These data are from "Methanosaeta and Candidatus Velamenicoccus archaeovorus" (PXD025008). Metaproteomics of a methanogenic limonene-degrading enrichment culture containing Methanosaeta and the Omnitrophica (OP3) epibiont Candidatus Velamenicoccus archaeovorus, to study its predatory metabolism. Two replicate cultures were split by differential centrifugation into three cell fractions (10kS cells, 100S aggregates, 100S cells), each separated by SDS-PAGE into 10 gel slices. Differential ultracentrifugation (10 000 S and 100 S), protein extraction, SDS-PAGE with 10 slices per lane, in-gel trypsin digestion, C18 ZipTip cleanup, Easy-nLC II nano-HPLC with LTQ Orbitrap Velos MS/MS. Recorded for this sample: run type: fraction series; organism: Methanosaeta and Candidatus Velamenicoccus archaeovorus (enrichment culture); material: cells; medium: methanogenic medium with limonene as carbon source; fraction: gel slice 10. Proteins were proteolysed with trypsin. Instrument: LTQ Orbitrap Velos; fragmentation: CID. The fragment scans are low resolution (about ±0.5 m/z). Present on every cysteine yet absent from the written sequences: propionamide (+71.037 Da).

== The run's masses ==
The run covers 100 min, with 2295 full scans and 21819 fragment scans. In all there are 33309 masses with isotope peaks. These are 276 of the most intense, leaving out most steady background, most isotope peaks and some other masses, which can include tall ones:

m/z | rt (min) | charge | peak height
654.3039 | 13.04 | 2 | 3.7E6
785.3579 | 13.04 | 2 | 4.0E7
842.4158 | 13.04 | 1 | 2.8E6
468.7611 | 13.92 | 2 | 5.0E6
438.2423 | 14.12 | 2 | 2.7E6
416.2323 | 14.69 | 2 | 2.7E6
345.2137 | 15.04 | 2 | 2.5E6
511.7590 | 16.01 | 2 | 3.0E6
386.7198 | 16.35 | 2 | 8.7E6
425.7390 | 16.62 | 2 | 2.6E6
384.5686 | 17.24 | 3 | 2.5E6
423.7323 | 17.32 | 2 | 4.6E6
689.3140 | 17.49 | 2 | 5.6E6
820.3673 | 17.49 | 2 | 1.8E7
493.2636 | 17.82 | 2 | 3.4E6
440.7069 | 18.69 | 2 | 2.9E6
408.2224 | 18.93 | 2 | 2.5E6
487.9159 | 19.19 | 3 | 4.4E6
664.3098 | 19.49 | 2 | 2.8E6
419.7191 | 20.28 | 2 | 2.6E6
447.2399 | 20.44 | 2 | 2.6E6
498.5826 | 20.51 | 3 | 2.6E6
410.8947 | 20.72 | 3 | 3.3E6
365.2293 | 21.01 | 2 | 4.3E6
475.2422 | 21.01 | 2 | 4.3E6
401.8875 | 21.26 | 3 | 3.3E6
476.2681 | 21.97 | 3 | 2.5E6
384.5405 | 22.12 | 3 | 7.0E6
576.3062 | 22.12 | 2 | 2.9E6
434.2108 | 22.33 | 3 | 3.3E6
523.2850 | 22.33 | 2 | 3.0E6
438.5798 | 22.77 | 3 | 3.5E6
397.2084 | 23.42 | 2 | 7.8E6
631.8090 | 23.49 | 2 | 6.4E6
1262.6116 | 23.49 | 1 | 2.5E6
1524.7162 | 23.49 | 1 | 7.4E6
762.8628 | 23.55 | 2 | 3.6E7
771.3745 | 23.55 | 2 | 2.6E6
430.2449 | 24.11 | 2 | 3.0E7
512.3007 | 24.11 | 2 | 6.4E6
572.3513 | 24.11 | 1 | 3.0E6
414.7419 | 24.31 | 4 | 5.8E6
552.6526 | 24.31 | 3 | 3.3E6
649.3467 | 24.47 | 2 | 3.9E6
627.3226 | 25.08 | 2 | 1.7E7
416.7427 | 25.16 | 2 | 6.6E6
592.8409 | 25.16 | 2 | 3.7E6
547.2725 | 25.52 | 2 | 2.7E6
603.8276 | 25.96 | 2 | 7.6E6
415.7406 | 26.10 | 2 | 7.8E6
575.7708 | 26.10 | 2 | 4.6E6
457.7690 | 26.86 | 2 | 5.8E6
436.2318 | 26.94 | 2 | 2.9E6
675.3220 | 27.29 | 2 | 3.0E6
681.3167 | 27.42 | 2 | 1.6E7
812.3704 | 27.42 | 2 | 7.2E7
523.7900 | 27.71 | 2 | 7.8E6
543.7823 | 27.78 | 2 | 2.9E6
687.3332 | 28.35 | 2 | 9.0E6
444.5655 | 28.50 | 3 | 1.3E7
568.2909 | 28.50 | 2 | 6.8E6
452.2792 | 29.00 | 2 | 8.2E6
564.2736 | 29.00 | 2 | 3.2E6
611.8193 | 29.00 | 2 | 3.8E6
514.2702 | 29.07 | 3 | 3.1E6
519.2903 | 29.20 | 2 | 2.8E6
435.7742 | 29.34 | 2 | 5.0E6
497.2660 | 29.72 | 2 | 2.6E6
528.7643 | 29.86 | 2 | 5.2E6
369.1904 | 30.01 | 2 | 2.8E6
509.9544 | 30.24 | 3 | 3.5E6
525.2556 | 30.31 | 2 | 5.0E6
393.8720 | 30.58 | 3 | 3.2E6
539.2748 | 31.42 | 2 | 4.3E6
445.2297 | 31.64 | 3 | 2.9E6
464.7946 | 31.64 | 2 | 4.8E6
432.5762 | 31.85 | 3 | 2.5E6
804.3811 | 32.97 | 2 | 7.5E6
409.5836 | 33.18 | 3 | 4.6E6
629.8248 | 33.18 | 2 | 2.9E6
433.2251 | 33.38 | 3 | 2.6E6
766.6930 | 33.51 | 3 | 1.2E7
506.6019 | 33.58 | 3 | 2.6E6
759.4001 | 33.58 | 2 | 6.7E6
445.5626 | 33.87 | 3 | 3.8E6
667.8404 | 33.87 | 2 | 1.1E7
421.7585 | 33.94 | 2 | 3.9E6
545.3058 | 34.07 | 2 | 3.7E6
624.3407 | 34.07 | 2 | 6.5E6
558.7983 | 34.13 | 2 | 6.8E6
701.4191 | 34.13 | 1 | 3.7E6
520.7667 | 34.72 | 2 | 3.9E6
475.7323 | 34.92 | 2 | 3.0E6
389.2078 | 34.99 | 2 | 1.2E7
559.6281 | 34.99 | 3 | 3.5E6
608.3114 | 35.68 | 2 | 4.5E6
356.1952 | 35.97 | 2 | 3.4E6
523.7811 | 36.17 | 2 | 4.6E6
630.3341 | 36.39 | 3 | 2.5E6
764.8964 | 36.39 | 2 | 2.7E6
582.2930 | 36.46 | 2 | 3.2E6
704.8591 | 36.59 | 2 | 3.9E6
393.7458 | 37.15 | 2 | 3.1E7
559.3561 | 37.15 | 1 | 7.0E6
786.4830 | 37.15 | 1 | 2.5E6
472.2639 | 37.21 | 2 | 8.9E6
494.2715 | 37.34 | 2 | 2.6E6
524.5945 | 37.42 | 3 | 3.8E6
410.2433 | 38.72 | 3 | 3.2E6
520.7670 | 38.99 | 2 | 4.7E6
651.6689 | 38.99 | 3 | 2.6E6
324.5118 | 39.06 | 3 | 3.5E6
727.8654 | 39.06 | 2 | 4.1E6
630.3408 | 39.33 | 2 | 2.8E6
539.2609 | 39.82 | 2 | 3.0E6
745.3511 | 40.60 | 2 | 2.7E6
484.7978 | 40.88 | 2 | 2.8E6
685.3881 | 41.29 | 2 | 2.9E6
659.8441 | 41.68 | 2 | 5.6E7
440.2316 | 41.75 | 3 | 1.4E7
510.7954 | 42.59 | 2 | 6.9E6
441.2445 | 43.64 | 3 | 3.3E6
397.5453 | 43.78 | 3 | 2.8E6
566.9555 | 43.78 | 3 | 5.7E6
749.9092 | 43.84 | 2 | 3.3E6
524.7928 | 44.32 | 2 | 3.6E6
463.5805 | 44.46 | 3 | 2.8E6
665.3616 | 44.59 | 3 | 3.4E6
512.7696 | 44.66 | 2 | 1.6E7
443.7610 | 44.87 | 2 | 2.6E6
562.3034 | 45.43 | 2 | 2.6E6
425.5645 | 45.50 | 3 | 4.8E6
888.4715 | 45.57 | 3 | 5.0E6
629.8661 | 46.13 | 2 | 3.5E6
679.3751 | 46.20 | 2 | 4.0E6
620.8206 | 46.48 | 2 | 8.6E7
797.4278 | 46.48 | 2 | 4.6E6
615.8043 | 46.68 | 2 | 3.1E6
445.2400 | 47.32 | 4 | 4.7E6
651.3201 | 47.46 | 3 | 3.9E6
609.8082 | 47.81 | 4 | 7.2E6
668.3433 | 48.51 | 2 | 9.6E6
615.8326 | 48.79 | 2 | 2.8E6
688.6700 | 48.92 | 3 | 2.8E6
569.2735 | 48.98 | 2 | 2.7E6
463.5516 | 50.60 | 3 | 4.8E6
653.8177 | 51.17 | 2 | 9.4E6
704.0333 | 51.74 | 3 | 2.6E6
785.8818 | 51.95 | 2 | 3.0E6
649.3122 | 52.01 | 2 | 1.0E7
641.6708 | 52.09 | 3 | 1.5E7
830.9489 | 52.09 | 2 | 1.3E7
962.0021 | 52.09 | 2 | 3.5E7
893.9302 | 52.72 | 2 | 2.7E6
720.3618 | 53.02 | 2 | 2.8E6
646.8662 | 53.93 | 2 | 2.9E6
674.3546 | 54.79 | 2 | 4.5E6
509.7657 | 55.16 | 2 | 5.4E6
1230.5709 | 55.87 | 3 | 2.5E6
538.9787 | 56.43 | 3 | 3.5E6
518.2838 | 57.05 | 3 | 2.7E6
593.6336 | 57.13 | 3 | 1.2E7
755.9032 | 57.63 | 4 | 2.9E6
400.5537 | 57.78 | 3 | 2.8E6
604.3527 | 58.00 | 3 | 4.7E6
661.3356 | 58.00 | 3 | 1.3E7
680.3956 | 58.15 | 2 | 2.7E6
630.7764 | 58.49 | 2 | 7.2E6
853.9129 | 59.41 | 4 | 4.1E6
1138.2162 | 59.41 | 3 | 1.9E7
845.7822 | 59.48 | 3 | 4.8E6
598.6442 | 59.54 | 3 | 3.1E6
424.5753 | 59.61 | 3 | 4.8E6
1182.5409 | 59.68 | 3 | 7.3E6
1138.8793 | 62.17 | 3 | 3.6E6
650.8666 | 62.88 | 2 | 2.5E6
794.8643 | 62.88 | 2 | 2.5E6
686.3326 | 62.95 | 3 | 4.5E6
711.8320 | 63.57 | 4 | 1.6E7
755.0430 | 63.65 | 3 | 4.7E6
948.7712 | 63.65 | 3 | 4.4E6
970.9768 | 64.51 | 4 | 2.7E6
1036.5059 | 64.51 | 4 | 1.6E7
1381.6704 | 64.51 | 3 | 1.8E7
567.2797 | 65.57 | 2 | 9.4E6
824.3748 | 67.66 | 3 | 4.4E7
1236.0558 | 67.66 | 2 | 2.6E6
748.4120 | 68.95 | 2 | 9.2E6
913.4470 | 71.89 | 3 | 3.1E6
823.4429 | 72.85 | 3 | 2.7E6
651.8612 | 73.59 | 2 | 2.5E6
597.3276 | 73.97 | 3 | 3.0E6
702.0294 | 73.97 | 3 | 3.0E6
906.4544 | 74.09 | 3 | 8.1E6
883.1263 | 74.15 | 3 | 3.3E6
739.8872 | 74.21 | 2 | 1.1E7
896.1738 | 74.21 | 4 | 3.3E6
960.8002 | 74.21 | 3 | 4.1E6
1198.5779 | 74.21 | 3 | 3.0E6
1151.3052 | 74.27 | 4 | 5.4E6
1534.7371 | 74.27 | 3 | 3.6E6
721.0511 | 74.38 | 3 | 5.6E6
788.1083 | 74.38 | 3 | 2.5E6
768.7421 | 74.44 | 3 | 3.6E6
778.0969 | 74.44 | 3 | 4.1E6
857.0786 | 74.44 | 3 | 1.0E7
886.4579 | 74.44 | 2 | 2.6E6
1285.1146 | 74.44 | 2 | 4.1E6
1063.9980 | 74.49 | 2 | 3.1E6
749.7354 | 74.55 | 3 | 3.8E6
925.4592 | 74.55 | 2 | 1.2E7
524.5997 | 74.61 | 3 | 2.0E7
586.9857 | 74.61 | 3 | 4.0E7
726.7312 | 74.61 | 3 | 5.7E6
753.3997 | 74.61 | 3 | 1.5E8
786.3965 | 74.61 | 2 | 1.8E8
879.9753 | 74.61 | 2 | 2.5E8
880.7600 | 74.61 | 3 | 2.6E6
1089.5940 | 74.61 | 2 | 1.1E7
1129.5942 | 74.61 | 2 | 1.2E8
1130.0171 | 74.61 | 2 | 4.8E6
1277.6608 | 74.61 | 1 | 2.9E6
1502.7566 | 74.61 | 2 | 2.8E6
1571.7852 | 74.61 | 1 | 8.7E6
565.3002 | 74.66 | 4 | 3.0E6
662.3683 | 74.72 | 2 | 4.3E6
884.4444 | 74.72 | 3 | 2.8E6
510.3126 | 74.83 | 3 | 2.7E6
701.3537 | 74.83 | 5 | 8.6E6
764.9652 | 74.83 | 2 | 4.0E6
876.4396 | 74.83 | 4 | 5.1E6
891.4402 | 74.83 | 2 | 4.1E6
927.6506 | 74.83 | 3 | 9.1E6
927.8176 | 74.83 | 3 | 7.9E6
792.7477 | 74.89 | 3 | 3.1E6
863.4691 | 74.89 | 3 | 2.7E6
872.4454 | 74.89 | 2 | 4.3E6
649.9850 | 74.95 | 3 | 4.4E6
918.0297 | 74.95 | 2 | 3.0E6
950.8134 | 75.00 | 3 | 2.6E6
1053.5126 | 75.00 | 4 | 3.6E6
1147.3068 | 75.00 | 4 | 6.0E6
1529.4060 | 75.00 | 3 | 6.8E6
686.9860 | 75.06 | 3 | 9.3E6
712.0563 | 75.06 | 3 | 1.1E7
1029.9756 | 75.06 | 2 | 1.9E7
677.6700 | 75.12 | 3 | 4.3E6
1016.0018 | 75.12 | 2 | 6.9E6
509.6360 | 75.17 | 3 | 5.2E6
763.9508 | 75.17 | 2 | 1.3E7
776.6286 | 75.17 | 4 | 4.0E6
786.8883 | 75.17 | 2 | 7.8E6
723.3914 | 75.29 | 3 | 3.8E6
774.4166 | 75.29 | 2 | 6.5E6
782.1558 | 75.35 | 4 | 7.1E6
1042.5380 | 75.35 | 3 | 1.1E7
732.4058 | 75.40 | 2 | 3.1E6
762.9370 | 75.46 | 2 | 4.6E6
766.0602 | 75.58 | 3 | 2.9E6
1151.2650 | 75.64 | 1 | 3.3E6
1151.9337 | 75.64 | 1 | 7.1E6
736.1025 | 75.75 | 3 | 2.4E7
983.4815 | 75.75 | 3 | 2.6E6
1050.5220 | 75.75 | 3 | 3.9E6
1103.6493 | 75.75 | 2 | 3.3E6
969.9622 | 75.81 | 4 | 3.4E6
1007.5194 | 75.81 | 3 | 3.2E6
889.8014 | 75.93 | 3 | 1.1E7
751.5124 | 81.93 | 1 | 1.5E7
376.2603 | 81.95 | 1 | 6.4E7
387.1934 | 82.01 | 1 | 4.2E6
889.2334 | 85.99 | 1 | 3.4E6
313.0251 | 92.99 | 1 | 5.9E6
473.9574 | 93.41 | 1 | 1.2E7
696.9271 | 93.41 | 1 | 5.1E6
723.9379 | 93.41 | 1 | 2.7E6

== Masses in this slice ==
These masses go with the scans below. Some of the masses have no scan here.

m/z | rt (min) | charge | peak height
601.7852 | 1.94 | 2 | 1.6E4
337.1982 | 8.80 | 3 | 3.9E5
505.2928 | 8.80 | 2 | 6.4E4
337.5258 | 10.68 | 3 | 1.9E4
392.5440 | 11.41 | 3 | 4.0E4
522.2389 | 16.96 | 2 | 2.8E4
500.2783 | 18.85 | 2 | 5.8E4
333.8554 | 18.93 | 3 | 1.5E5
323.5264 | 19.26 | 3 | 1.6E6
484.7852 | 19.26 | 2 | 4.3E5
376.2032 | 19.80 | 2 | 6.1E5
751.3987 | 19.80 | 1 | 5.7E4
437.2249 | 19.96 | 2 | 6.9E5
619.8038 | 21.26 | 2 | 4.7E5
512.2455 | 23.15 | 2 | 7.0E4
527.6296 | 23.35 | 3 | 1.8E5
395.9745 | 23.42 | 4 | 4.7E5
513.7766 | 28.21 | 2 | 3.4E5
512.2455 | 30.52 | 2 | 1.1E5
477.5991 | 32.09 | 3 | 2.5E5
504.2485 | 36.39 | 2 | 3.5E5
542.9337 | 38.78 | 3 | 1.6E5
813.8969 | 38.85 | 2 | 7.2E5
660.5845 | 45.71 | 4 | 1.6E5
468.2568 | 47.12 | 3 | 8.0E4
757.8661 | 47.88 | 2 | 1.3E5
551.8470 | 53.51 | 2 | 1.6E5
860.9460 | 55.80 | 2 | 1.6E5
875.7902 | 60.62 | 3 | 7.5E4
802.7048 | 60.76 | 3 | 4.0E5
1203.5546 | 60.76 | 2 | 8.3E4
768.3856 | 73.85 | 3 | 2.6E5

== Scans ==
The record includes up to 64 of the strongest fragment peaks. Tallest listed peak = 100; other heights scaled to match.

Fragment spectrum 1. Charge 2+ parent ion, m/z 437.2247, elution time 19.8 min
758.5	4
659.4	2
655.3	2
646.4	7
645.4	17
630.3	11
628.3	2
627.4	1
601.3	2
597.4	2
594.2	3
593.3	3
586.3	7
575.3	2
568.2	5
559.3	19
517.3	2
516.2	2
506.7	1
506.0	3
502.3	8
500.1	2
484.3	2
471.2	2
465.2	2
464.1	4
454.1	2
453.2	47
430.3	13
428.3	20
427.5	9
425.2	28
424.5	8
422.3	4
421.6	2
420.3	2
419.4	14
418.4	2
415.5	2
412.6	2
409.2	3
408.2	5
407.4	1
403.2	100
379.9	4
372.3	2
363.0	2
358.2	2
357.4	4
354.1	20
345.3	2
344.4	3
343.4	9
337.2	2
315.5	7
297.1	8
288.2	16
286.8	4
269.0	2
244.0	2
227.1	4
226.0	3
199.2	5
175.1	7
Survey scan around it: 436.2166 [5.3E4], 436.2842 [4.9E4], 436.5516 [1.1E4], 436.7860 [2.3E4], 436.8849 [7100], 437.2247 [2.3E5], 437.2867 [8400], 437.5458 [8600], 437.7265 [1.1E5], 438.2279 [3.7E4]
Match: ENAGVDLR
Reliability: 99%
Peak identities: 175.1: y1, 288.2: y2, 403.2: y3, 502.3: y4, 559.3: y5, 630.3: y6, 244.0: b2, 471.2: b5, 586.3: b6, 226.0: b2-H2O, 227.1: b2-NH3, 297.1: b3-H2O, 354.1: b4-H2O, 453.2: b5-H2O, 568.2: b6-H2O, 428.3: precursor-H2O 2+

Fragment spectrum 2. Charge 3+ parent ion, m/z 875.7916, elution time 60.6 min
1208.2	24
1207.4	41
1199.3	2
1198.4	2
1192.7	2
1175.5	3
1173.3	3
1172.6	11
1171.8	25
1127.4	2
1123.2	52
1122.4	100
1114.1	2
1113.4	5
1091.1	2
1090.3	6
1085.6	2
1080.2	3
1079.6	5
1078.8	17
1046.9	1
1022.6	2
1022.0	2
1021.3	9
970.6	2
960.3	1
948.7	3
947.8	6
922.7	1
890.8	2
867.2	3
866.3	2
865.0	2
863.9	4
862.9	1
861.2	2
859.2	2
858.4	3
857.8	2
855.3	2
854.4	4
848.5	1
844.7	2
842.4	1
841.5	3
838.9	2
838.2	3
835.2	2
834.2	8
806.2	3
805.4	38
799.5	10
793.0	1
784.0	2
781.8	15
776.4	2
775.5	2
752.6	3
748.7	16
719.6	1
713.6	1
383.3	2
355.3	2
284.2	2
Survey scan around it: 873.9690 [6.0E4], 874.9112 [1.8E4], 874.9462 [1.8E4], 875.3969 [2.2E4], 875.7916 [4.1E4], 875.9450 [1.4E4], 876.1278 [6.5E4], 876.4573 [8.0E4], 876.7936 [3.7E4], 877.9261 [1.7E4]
Match: LVAVSDM[Oxidation]NLYFAAEDGTVTIVRPK
Reliability: 99%
Peak identities: 970.6: y9, 752.6: y14 2+, 834.2: y15 2+, 890.8: y16 2+, 1021.3: y18 2+, 1078.8: y19 2+, 748.7: y20 3+, 1171.8: y21 2+, 781.8: y21 3+, 1207.4: y22 2+, 805.4: y22 3+, 838.2: y23 3+, 383.3: b4, 355.3: a4, 799.5: y22-H2O 3+ or y22-NH3 3+, 1122.4: y20 2+ or b10

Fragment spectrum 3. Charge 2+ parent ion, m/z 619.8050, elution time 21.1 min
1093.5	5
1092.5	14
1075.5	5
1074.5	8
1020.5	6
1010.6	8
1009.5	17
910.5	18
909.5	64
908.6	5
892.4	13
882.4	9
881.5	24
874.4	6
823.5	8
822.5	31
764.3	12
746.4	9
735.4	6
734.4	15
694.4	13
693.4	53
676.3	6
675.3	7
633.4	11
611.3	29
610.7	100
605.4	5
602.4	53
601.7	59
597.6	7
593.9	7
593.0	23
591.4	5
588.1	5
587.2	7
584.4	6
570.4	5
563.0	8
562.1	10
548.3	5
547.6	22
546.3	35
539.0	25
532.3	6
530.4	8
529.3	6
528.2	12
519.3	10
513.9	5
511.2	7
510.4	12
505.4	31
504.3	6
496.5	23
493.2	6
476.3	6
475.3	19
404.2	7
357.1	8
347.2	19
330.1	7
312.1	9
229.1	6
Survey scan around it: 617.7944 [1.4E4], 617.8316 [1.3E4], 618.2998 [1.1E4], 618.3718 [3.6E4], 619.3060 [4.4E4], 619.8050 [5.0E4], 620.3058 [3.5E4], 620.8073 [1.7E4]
Match: GSGQSEFAQTVK
Reliability: 99%
Peak identities: 347.2: y3, 475.3: y4, 693.4: y6, 822.5: y7, 909.5: y8, 519.3: y9 2+, 591.4: y11 2+, 330.1: b4, 764.3: b8, 892.4: b9, 1092.5: b11, 1020.5: y9-NH3, 510.4: y9-H2O 2+, 539.0: y10-H2O 2+, 312.1: b4-H2O, 528.2: b6-H2O, 746.4: b8-H2O, 874.4: b9-H2O, 1074.5: b11-H2O, 546.3: y5 or b6, 610.7: precursor-H2O 2+, 476.3: y4 M+1, 694.4: y6 M+1, 823.5: y7 M+1, 910.5: y8 M+1, 1093.5: b11 M+1

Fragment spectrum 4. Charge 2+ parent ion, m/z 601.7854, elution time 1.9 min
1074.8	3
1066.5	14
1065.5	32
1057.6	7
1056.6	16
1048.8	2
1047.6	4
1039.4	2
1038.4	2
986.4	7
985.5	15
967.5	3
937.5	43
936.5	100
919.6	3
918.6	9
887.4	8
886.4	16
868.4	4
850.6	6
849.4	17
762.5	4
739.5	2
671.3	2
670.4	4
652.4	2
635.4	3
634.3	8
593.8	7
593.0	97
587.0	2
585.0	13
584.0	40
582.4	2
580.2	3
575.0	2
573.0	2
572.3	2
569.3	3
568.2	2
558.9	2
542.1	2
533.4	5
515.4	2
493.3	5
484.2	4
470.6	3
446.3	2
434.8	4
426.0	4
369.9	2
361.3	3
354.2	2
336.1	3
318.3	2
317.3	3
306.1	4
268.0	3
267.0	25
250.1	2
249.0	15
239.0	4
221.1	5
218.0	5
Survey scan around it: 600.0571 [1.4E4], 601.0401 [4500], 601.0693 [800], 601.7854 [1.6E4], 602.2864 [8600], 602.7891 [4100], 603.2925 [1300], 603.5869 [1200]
Match: HESSQTSEVAK
Reliability: 99%
Peak identities: 218.0: y2, 317.3: y3, 446.3: y4, 634.3: y6, 762.5: y7, 849.4: y8, 936.5: y9, 1065.5: y10, 267.0: b2, 569.3: b5, 670.4: b6, 886.4: b8, 985.5: b9, 1056.6: b10, 918.6: y9-H2O, 1047.6: y10-H2O, 249.0: b2-H2O, 336.1: b3-H2O, 868.4: b8-H2O, 967.5: b9-H2O, 239.0: a2, 593.0: precursor-H2O 2+, 635.4: y6 M+1, 671.3: b6 M+1, 850.6: y8 M+1, 887.4: b8 M+1, 937.5: y9 M+1, 986.4: b9 M+1, 1048.8: y10-H2O M+1, 1057.6: b10 M+1, 1066.5: y10 M+1

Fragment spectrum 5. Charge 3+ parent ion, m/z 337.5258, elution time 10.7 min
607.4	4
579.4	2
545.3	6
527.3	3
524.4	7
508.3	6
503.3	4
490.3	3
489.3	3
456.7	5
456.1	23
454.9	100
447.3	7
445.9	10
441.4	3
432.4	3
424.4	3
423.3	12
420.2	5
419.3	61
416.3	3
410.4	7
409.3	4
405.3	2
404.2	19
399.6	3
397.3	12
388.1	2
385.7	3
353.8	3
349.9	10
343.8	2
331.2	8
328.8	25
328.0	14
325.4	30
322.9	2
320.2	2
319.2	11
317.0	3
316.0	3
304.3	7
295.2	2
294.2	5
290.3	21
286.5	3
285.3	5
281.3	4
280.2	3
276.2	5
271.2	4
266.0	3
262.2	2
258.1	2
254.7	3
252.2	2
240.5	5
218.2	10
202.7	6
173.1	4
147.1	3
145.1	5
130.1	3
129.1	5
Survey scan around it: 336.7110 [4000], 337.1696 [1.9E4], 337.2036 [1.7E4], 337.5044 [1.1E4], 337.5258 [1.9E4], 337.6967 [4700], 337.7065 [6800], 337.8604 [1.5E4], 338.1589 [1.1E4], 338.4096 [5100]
Match: VLHSAVAN[Deamidated]AK
Reliability: 98%
Peak identities: 147.1: y1, 218.2: y2, 404.2: y4, 503.3: y5, 508.3: b5, 607.4: b6, 397.3: b8 2+, 419.3: b4-H2O, 405.3: y4 M+1, 420.2: b4-H2O M+1

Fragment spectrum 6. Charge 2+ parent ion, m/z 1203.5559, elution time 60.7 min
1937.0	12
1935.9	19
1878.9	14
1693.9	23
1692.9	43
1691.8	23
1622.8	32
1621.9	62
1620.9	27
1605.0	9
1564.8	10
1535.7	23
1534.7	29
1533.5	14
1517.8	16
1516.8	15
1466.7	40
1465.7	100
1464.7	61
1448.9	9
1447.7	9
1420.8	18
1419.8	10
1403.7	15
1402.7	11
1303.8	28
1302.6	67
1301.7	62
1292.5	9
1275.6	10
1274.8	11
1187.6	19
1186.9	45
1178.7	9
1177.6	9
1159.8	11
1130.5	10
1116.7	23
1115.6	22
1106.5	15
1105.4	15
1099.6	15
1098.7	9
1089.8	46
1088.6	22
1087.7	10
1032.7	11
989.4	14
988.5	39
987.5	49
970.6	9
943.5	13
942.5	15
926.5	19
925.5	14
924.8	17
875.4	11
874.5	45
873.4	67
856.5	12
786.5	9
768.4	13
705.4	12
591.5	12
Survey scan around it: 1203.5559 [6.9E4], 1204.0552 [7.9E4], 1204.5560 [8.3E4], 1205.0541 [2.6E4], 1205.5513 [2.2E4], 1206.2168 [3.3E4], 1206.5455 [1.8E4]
Match: TQNQGWAGVYWQNPANNWGSK
Reliability: 99%
Peak identities: 591.5: y5, 705.4: y6, 873.4: y8, 987.5: y9, 1115.6: y10, 1301.7: y11, 1464.7: y12, 1620.9: y14, 1691.8: y15, 786.5: b7, 942.5: b9, 1105.4: b10, 1419.8: b12, 970.6: y9-NH3, 1447.7: y12-NH3, 768.4: b7-H2O, 925.5: b9-NH3, 1402.7: b12-NH3, 874.5: y8 M+1, 988.5: y9 M+1, 1448.9: y12-NH3 M+1

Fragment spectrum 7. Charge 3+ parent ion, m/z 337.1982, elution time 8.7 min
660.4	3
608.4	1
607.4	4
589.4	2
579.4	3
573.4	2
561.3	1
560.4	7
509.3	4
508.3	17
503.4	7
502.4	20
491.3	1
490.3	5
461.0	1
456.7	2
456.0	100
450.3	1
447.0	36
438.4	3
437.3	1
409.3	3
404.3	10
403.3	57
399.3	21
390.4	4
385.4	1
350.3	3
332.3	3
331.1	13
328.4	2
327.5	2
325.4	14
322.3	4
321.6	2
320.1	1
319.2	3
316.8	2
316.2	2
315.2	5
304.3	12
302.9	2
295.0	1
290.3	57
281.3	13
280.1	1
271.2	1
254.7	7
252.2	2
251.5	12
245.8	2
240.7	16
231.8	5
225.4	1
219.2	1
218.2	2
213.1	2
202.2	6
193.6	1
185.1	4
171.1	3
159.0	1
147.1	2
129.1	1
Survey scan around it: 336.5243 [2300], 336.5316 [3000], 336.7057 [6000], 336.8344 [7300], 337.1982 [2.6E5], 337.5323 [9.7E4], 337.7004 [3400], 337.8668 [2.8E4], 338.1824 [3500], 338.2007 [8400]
Match: VLHSAVANAK
Reliability: 99%
Peak identities: 403.3: y4, 502.4: y5, 251.5: y5 2+, 399.3: y8 2+, 456.0: y9 2+, 350.3: b3, 508.3: b5, 254.7: b5 2+, 607.4: b6, 315.2: y3-NH3, 447.0: y9-H2O 2+, 304.3: b6 2+ or y9 3+, 404.3: y4 M+1, 503.4: y5 M+1, 509.3: b5 M+1, 608.4: b6 M+1

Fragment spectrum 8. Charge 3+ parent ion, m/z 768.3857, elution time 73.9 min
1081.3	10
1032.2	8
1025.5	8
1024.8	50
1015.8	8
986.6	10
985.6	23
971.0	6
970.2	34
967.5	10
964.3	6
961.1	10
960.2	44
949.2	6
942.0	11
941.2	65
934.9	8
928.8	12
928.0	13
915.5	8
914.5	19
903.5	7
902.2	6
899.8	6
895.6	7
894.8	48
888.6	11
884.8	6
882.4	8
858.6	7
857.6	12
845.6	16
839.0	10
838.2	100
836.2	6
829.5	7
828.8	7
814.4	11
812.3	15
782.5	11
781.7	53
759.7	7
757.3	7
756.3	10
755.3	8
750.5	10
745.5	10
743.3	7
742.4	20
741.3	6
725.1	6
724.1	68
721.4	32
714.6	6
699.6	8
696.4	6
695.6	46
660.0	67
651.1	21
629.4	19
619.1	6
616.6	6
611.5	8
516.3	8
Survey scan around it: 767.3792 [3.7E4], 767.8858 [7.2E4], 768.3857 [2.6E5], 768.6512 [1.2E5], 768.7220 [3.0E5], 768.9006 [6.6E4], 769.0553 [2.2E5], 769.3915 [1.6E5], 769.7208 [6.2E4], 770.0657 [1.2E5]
Match: AAIEMLLDGAPHGNVYSFLER
Reliability: 99%
Peak identities: 814.4: y6, 660.0: y11 2+, 695.6: y12 2+, 724.1: y13 2+, 781.7: y14 2+, 838.2: y15 2+, 894.8: y16 2+, 960.2: y17 2+, 1024.8: y18 2+, 1081.3: y19 2+, 721.4: y19 3+, 516.3: b5, 629.4: b6, 742.4: b7, 857.6: b8, 914.5: b9, 985.6: b10, 745.5: b15 2+, 967.5: b10-H2O, 611.5: y10 2+ or b6-H2O, 743.3: b7 M+1, 858.6: b8 M+1, 915.5: b9 M+1, 986.6: b10 M+1

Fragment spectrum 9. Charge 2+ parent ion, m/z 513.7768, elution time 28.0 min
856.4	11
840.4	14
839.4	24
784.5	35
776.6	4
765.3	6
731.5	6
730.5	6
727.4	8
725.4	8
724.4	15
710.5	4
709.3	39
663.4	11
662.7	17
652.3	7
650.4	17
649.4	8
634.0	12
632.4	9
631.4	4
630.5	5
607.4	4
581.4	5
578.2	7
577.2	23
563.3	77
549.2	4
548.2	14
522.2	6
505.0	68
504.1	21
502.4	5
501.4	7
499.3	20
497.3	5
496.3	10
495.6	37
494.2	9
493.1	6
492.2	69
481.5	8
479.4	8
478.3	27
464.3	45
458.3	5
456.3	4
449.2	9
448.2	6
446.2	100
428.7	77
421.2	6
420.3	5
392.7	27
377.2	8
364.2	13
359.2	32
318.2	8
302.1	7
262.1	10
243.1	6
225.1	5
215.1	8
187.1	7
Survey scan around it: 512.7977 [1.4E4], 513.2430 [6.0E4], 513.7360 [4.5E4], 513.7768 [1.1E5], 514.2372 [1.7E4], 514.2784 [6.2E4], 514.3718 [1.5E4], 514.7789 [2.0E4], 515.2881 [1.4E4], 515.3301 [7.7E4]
Match: none found

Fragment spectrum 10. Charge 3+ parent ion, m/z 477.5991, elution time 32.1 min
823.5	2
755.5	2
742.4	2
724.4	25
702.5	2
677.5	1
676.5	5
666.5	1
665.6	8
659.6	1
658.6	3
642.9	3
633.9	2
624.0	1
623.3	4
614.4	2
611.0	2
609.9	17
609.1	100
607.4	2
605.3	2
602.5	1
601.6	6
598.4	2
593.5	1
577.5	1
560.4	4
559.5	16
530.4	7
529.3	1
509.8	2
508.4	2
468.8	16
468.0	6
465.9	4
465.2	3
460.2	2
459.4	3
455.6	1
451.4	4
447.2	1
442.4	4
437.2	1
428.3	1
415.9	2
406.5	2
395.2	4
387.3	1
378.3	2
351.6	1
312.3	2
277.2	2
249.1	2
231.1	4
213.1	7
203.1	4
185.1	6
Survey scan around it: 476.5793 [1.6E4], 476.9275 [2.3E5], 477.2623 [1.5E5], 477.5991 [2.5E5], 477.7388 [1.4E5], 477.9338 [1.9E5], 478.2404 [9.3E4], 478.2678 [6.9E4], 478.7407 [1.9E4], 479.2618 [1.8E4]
Match: GKETLEATAAQIAK
Reliability: 90%
Peak identities: 459.4: y4, 530.4: y5, 601.6: y6, 623.3: y12 2+, 658.6: b6, 415.9: b8 2+, 451.4: b9 2+, 642.9: b13 2+, 602.5: y6 M+1, 659.6: b6 M+1

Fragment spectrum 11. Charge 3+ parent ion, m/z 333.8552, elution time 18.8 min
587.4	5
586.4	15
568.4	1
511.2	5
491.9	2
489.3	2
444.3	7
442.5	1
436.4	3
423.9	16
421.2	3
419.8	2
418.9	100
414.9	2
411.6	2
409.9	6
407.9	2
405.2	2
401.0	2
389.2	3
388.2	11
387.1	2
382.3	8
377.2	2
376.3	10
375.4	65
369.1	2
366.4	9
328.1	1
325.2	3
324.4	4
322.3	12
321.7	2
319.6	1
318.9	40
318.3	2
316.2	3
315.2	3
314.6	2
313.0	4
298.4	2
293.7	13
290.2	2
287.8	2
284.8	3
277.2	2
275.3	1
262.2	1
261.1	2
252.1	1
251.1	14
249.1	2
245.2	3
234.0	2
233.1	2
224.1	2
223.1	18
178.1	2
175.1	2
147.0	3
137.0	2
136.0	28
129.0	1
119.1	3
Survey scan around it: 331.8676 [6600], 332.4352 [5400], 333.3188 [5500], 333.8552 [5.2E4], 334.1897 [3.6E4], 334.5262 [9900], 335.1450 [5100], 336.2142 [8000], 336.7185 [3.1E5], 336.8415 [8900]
Match: YSYPLTKK
Reliability: 99%
Peak identities: 147.0: y1, 376.3: y3, 245.2: y4 2+, 586.4: y5, 293.7: y5 2+, 375.4: y6 2+, 418.9: y7 2+, 251.1: b2, 511.2: b4, 366.4: y6-H2O 2+, 223.1: a2, 136.0: Y immonium, 377.2: y3 M+1, 587.4: y5 M+1

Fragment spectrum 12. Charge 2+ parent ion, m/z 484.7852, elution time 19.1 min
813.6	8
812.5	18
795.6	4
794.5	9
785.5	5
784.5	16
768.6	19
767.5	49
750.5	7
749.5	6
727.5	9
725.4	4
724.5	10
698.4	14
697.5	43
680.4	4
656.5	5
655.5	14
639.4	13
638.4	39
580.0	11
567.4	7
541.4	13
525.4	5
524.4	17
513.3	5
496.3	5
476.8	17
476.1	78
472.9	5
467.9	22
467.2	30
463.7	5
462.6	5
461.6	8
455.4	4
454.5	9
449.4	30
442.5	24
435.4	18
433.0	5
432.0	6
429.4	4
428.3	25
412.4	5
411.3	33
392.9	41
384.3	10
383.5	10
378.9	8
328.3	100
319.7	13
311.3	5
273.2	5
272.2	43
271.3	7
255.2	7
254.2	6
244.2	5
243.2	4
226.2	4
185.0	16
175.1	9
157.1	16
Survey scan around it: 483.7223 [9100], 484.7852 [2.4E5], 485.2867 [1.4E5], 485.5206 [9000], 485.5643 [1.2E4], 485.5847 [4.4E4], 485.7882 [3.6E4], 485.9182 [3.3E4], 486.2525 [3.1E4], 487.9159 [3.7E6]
Match: ALENIRPR
Reliability: 99%
Peak identities: 175.1: y1, 272.2: y2, 541.4: y4, 655.5: y5, 328.3: y5 2+, 784.5: y6, 392.9: y6 2+, 449.4: y7 2+, 185.0: b2, 697.5: b6, 794.5: b7, 254.2: y2-H2O, 255.2: y2-NH3, 638.4: y5-NH3, 767.5: y6-NH3, 680.4: b6-NH3, 157.1: y1-H2O or a2, 411.3: b4-NH3 or y3-NH3, 428.3: b4 or y3, 524.4: y4-NH3 or b5-NH3, 476.1: precursor-H2O 2+, 639.4: y5-NH3 M+1, 656.5: y5 M+1, 698.4: b6 M+1, 768.6: y6-NH3 M+1, 785.5: y6 M+1, 795.6: b7 M+1

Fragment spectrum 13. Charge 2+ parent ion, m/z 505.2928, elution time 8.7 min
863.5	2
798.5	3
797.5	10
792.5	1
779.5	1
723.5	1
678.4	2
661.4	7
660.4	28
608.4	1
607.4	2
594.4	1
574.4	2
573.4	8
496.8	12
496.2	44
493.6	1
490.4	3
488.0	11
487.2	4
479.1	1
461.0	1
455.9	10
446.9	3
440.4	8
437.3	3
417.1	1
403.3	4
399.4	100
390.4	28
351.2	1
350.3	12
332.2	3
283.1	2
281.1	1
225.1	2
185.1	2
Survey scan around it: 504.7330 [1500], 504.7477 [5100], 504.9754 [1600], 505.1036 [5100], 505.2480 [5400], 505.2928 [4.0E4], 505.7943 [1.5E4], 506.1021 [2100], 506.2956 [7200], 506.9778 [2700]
The same neutral mass as scan 7, at another charge and at about the same time. Recurring here: that scan's b3, b6, y4, y8 2+ and y9 2+.
Match: VLHSAVANAK
Reliability: 99%
Peak identities: 403.3: y4, 573.4: y6, 660.4: y7, 797.5: y8, 399.4: y8 2+, 455.9: y9 2+, 350.3: b3, 437.3: b4, 607.4: b6, 678.4: b7, 792.5: b8, 863.5: b9, 390.4: y8-H2O 2+, 446.9: y9-H2O 2+, 490.4: b5-H2O, 496.2: precursor-H2O 2+, 351.2: b3 M+1, 574.4: y6 M+1, 661.4: y7 M+1, 798.5: y8 M+1

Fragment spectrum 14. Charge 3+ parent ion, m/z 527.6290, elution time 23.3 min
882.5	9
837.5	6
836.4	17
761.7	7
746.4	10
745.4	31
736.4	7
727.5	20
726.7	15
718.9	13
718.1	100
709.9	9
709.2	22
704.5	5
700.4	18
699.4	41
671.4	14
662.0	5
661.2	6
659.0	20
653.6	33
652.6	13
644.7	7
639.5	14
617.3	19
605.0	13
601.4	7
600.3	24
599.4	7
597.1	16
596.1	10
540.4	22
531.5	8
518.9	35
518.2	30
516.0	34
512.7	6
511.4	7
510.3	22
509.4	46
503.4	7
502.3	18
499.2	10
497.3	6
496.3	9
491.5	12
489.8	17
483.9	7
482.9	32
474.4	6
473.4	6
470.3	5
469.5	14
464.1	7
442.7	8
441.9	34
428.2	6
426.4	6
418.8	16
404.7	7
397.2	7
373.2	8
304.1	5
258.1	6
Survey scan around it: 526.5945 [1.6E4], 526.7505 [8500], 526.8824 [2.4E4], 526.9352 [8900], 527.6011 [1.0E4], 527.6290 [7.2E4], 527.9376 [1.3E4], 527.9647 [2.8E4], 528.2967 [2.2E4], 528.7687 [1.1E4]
Match: RSELNVHKDLLEK
Reliability: 99%
Peak identities: 502.3: y4, 617.3: y5, 745.4: y6, 882.5: y7, 441.9: y7 2+, 491.5: y8 2+, 605.0: y10 2+, 373.2: b3, 600.3: b5, 699.4: b6, 836.4: b7, 418.8: b7 2+, 482.9: b8 2+, 540.4: b9 2+, 597.1: b10 2+, 653.6: b11 2+, 718.1: b12 2+, 258.1: y2-H2O, 599.4: y5-H2O, 503.4: y4 M+1, 601.4: b5 M+1, 700.4: b6 M+1, 746.4: y6 M+1, 837.5: b7 M+1

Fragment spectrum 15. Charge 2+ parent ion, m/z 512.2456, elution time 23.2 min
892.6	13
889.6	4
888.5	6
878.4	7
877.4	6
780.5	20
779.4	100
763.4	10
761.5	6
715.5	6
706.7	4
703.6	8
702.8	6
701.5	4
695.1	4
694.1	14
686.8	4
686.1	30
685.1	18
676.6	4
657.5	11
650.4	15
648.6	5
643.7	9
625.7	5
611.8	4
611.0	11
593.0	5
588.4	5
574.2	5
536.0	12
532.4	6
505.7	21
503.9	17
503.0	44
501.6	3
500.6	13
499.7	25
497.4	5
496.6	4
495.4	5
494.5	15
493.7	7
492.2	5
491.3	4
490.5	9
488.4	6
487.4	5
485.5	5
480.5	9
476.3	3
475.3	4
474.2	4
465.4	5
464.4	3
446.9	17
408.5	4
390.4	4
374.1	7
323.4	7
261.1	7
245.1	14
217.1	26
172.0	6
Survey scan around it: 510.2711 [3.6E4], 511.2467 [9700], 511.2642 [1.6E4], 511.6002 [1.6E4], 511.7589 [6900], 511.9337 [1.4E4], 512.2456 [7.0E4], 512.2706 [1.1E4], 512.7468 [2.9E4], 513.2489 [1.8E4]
Match: MIEM[Oxidation]ELNK
Reliability: 99%
Peak identities: 261.1: y2, 650.4: y5, 779.4: y6, 892.6: y7, 446.9: y7 2+, 245.1: b2, 763.4: b6, 877.4: b7, 761.5: y6-H2O, 217.1: a2, 503.0: precursor-H2O 2+, 780.5: y6 M+1

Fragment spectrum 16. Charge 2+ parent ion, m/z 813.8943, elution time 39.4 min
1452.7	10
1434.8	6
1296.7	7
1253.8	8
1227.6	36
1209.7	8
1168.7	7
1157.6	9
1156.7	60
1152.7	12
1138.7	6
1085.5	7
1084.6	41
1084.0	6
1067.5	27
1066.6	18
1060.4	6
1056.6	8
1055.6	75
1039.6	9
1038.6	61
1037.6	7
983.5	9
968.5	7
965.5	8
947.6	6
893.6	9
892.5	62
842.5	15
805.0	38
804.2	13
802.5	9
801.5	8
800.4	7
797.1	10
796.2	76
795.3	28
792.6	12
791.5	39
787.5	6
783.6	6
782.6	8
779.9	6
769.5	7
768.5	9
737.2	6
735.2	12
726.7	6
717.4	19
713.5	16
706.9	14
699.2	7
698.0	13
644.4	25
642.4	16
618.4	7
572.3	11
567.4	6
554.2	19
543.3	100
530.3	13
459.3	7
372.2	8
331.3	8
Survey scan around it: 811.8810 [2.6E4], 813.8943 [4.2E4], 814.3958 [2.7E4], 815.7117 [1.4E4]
Match: VDGGAATYTFNAQGVR
Reliability: 99%
Peak identities: 331.3: y3, 459.3: y4, 530.3: y5, 644.4: y6, 791.5: y7, 892.5: y8, 1055.6: y9, 1156.7: y10, 1227.6: y11, 706.9: y14 2+, 572.3: b7, 983.5: b10, 1168.7: b12, 1296.7: b13, 1452.7: b15, 1037.6: y9-H2O, 1138.7: y10-H2O, 1209.7: y11-H2O, 698.0: y14-H2O 2+, 554.2: b7-H2O, 717.4: b8-H2O, 965.5: b10-H2O, 1434.8: b15-H2O, 372.2: a5, 805.0: precursor-H2O 2+, 792.6: y7 M+1, 893.6: y8 M+1, 1056.6: y9 M+1, 1157.6: y10 M+1

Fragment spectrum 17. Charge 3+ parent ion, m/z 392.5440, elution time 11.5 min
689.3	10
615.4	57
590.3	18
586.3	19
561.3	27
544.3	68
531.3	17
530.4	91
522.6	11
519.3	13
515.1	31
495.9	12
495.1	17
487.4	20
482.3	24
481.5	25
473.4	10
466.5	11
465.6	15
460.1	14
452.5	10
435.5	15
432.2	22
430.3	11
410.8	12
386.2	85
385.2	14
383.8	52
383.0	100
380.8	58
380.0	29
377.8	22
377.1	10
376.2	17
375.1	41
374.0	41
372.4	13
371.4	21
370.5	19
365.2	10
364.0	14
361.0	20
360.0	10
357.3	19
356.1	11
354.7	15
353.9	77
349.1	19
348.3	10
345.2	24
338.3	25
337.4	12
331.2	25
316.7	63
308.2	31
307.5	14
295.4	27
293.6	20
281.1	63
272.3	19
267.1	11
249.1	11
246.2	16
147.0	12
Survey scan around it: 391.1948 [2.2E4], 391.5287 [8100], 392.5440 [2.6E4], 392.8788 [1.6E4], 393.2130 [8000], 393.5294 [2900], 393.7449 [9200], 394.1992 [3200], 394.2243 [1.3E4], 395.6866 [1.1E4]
Match: RGM[Oxidation]AEAGVAAVK
Reliability: 99%
Peak identities: 147.0: y1, 246.2: y2, 487.4: y5, 544.3: y6, 615.4: y7, 308.2: y7 2+, 432.2: b4, 561.3: b5, 281.1: b5 2+, 316.7: b6 2+, 689.3: b7, 345.2: b7 2+, 430.3: b9 2+, 515.1: b11 2+

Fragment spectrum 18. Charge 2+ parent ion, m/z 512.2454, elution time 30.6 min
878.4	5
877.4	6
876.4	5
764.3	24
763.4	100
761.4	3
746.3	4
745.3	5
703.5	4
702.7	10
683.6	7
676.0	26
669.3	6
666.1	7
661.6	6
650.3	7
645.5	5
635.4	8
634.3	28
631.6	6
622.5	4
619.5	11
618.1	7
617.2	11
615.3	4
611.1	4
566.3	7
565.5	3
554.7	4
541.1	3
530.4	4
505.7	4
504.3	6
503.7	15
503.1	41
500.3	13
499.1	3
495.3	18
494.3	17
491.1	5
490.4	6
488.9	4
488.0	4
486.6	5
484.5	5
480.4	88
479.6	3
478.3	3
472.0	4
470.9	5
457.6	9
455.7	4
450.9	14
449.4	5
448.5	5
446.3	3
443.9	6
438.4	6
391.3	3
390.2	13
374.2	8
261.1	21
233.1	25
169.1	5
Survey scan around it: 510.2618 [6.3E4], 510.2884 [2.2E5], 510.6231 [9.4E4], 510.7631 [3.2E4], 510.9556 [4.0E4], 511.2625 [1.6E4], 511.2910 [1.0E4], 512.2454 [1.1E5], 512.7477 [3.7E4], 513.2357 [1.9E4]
Match: M[Oxidation]IEMELNK
Reliability: 99%
Peak identities: 374.2: y3, 634.3: y5, 763.4: y6, 876.4: y7, 390.2: b3, 650.3: b5, 877.4: b7, 617.2: y5-NH3, 233.1: a2, 261.1: b2 or y2, 391.3: b3 M+1, 635.4: y5 M+1, 764.3: y6 M+1

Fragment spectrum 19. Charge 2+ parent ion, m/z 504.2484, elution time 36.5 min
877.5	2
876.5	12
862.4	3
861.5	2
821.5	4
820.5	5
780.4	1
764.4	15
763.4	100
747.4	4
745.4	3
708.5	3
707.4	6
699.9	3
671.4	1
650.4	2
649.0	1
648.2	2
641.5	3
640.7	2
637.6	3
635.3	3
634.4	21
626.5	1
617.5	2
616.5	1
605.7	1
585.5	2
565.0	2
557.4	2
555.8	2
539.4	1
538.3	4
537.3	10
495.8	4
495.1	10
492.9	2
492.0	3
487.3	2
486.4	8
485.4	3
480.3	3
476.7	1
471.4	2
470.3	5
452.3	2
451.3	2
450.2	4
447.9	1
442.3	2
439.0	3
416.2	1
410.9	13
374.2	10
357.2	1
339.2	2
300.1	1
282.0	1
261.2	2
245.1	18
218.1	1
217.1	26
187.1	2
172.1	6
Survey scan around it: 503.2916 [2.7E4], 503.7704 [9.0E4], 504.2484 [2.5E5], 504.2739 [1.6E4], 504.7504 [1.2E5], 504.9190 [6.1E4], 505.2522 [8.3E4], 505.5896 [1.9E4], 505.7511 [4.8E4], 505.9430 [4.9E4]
Relative to scan 18, this peptide measures about 15.99 Da lighter. Shared peaks include that scan's y5, y6 and y7. Moved by the same mass: scan 18's b7 to 861.5.
Match: MIEMELNK
Reliability: 99%
Peak identities: 261.2: y2, 634.4: y5, 763.4: y6, 876.5: y7, 439.0: y7 2+, 245.1: b2, 747.4: b6, 861.5: b7, 485.4: y4-H2O, 745.4: y6-H2O, 217.1: a2, 374.2: b3 or y3, 495.1: precursor-H2O 2+, 635.3: y5 M+1, 764.4: y6 M+1, 877.5: y7 M+1

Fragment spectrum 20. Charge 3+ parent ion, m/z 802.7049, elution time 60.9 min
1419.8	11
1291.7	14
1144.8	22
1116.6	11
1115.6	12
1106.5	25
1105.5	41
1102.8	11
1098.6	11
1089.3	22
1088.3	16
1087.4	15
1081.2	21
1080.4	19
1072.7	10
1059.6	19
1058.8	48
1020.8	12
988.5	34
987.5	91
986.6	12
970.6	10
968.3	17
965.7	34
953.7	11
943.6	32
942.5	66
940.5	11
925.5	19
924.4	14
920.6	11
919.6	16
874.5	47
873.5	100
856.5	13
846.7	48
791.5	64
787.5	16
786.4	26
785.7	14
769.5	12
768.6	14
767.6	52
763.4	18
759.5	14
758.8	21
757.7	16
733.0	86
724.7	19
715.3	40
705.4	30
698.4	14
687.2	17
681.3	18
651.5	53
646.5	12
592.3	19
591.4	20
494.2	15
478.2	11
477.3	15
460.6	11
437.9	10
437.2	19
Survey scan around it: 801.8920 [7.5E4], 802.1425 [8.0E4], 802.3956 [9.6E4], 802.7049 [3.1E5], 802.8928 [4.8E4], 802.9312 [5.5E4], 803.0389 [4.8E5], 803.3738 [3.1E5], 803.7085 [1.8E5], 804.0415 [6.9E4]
The same neutral mass as scan 6, at another charge and at about the same time. Shared peaks include that scan's b9, b10, b12, y5, y6, y8, y9 and y10.
Match: TQNQGWAGVYWQNPANNWGSK
Reliability: 99%
Peak identities: 477.3: y4, 591.4: y5, 705.4: y6, 873.5: y8, 987.5: y9, 1115.6: y10, 651.5: y11 2+, 733.0: y12 2+, 846.7: y15 2+, 968.3: y17 2+, 1089.3: y19 2+, 715.3: b6, 786.4: b7, 942.5: b9, 1105.5: b10, 1291.7: b11, 646.5: b11 2+, 1419.8: b12, 767.6: b13 2+, 965.7: b17 2+, 1058.8: b18 2+, 856.5: y8-NH3, 1098.6: y10-NH3, 924.4: b9-H2O, 925.5: b9-NH3, 787.5: b7 M+1, 874.5: y8 M+1, 943.6: b9 M+1, 988.5: y9 M+1, 1106.5: b10 M+1

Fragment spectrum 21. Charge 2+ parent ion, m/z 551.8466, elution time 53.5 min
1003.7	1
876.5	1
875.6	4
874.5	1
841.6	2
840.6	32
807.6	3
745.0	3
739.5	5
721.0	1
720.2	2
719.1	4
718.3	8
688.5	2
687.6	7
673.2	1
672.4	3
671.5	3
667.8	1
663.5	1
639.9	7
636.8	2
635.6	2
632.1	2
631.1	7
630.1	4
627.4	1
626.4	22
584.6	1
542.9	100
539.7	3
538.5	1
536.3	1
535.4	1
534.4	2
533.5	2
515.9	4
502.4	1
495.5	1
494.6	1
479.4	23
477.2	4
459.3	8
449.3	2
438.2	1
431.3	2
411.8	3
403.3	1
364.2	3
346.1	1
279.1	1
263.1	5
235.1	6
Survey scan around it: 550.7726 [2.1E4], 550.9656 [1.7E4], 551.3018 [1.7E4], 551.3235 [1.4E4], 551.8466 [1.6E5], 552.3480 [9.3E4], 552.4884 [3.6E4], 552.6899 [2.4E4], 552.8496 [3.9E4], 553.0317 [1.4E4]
Match: VYTIPLGIVK
Reliability: 85%
Other contenders: another sequence or form (confidence 15%)
Peak identities: 626.4: y6, 739.5: y7, 840.6: y8, 263.1: b2, 364.2: b3, 477.2: b4, 459.3: b4-H2O, 235.1: a2, 449.3: a4, 542.9: precursor-H2O 2+, 627.4: y6 M+1, 841.6: y8 M+1

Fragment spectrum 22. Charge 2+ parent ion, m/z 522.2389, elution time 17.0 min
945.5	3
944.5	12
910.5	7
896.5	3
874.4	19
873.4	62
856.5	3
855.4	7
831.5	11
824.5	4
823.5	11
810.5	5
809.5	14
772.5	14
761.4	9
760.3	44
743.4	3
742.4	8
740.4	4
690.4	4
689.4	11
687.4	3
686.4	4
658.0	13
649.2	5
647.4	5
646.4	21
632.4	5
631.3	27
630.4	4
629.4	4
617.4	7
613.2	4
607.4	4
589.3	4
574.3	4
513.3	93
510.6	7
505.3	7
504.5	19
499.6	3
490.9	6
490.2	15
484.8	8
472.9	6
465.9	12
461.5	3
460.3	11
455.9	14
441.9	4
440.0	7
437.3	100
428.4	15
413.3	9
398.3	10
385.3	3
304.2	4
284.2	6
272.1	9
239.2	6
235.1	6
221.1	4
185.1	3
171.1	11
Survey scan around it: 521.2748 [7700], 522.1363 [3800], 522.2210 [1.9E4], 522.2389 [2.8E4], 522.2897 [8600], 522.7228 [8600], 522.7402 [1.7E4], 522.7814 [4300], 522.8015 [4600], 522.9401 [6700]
Match: VAIEGHTDSD
Reliability: 90%
Peak identities: 221.1: y2, 574.3: y5, 631.3: y6, 760.3: y7, 873.4: y8, 944.5: y9, 472.9: y9 2+, 171.1: b2, 284.2: b3, 413.3: b4, 607.4: b6, 823.5: b8, 910.5: b9, 455.9: b9 2+, 613.2: y6-H2O, 742.4: y7-H2O, 855.4: y8-H2O, 428.4: y8-H2O 2+, 589.3: b6-H2O, 385.3: a4, 437.3: y4 or y8 2+, 513.3: precursor-H2O 2+, 632.4: y6 M+1, 743.4: y7-H2O M+1, 761.4: y7 M+1, 824.5: b8 M+1, 856.5: y8-H2O M+1, 874.4: y8 M+1, 945.5: y9 M+1

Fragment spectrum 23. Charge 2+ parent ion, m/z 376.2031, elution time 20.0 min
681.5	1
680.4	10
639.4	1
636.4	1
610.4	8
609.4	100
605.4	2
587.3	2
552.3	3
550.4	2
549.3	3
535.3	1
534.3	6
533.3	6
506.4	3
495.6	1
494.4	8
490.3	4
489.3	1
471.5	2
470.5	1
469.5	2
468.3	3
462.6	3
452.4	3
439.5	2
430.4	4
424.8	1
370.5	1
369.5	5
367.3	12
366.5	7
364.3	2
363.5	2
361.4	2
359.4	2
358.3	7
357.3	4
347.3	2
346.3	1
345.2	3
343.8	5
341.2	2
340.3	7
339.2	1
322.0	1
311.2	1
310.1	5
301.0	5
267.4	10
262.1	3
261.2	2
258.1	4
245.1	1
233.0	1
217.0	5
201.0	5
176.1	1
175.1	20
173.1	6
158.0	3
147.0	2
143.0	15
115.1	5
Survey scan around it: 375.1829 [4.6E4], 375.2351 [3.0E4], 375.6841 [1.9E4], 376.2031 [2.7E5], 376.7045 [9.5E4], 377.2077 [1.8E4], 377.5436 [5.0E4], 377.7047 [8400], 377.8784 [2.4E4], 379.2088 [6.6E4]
Match: AADFTVK
Reliability: 99%
Peak identities: 347.3: y3, 494.4: y4, 609.4: y5, 680.4: y6, 143.0: b2, 258.1: b3, 115.1: a2, 367.3: precursor-H2O 2+, 610.4: y5 M+1, 681.5: y6 M+1

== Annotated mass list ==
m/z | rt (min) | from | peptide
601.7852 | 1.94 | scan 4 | HESSQTSEVAK
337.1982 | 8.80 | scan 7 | VLHSAVANAK
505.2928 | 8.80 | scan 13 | VLHSAVANAK
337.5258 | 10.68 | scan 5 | VLHSAVAN[Deamidated]AK
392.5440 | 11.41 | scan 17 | RGM[Oxidation]AEAGVAAVK
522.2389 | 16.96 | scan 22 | VAIEGHTDSD
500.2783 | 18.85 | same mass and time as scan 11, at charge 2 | YSYPLTKK
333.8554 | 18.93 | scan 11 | YSYPLTKK
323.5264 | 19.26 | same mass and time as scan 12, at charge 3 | ALENIRPR
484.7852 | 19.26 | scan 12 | ALENIRPR
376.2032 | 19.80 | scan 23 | AADFTVK
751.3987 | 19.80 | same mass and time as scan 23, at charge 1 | AADFTVK
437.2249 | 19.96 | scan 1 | ENAGVDLR
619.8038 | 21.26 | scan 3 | GSGQSEFAQTVK
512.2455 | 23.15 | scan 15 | MIEM[Oxidation]ELNK
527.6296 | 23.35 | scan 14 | RSELNVHKDLLEK
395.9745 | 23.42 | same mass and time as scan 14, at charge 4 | RSELNVHKDLLEK
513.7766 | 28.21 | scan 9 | not assigned
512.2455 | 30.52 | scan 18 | M[Oxidation]IEMELNK
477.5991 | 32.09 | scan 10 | GKETLEATAAQIAK
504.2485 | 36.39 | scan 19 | MIEMELNK
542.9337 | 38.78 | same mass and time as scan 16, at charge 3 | VDGGAATYTFNAQGVR
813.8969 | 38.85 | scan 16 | VDGGAATYTFNAQGVR
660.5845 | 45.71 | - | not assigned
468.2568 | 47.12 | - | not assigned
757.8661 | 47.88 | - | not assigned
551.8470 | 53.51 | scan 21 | VYTIPLGIVK
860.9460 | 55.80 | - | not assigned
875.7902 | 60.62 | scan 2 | LVAVSDM[Oxidation]NLYFAAEDGTVTIVRPK
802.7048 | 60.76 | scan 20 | TQNQGWAGVYWQNPANNWGSK
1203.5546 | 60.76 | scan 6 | TQNQGWAGVYWQNPANNWGSK
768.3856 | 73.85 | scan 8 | AAIEMLLDGAPHGNVYSFLER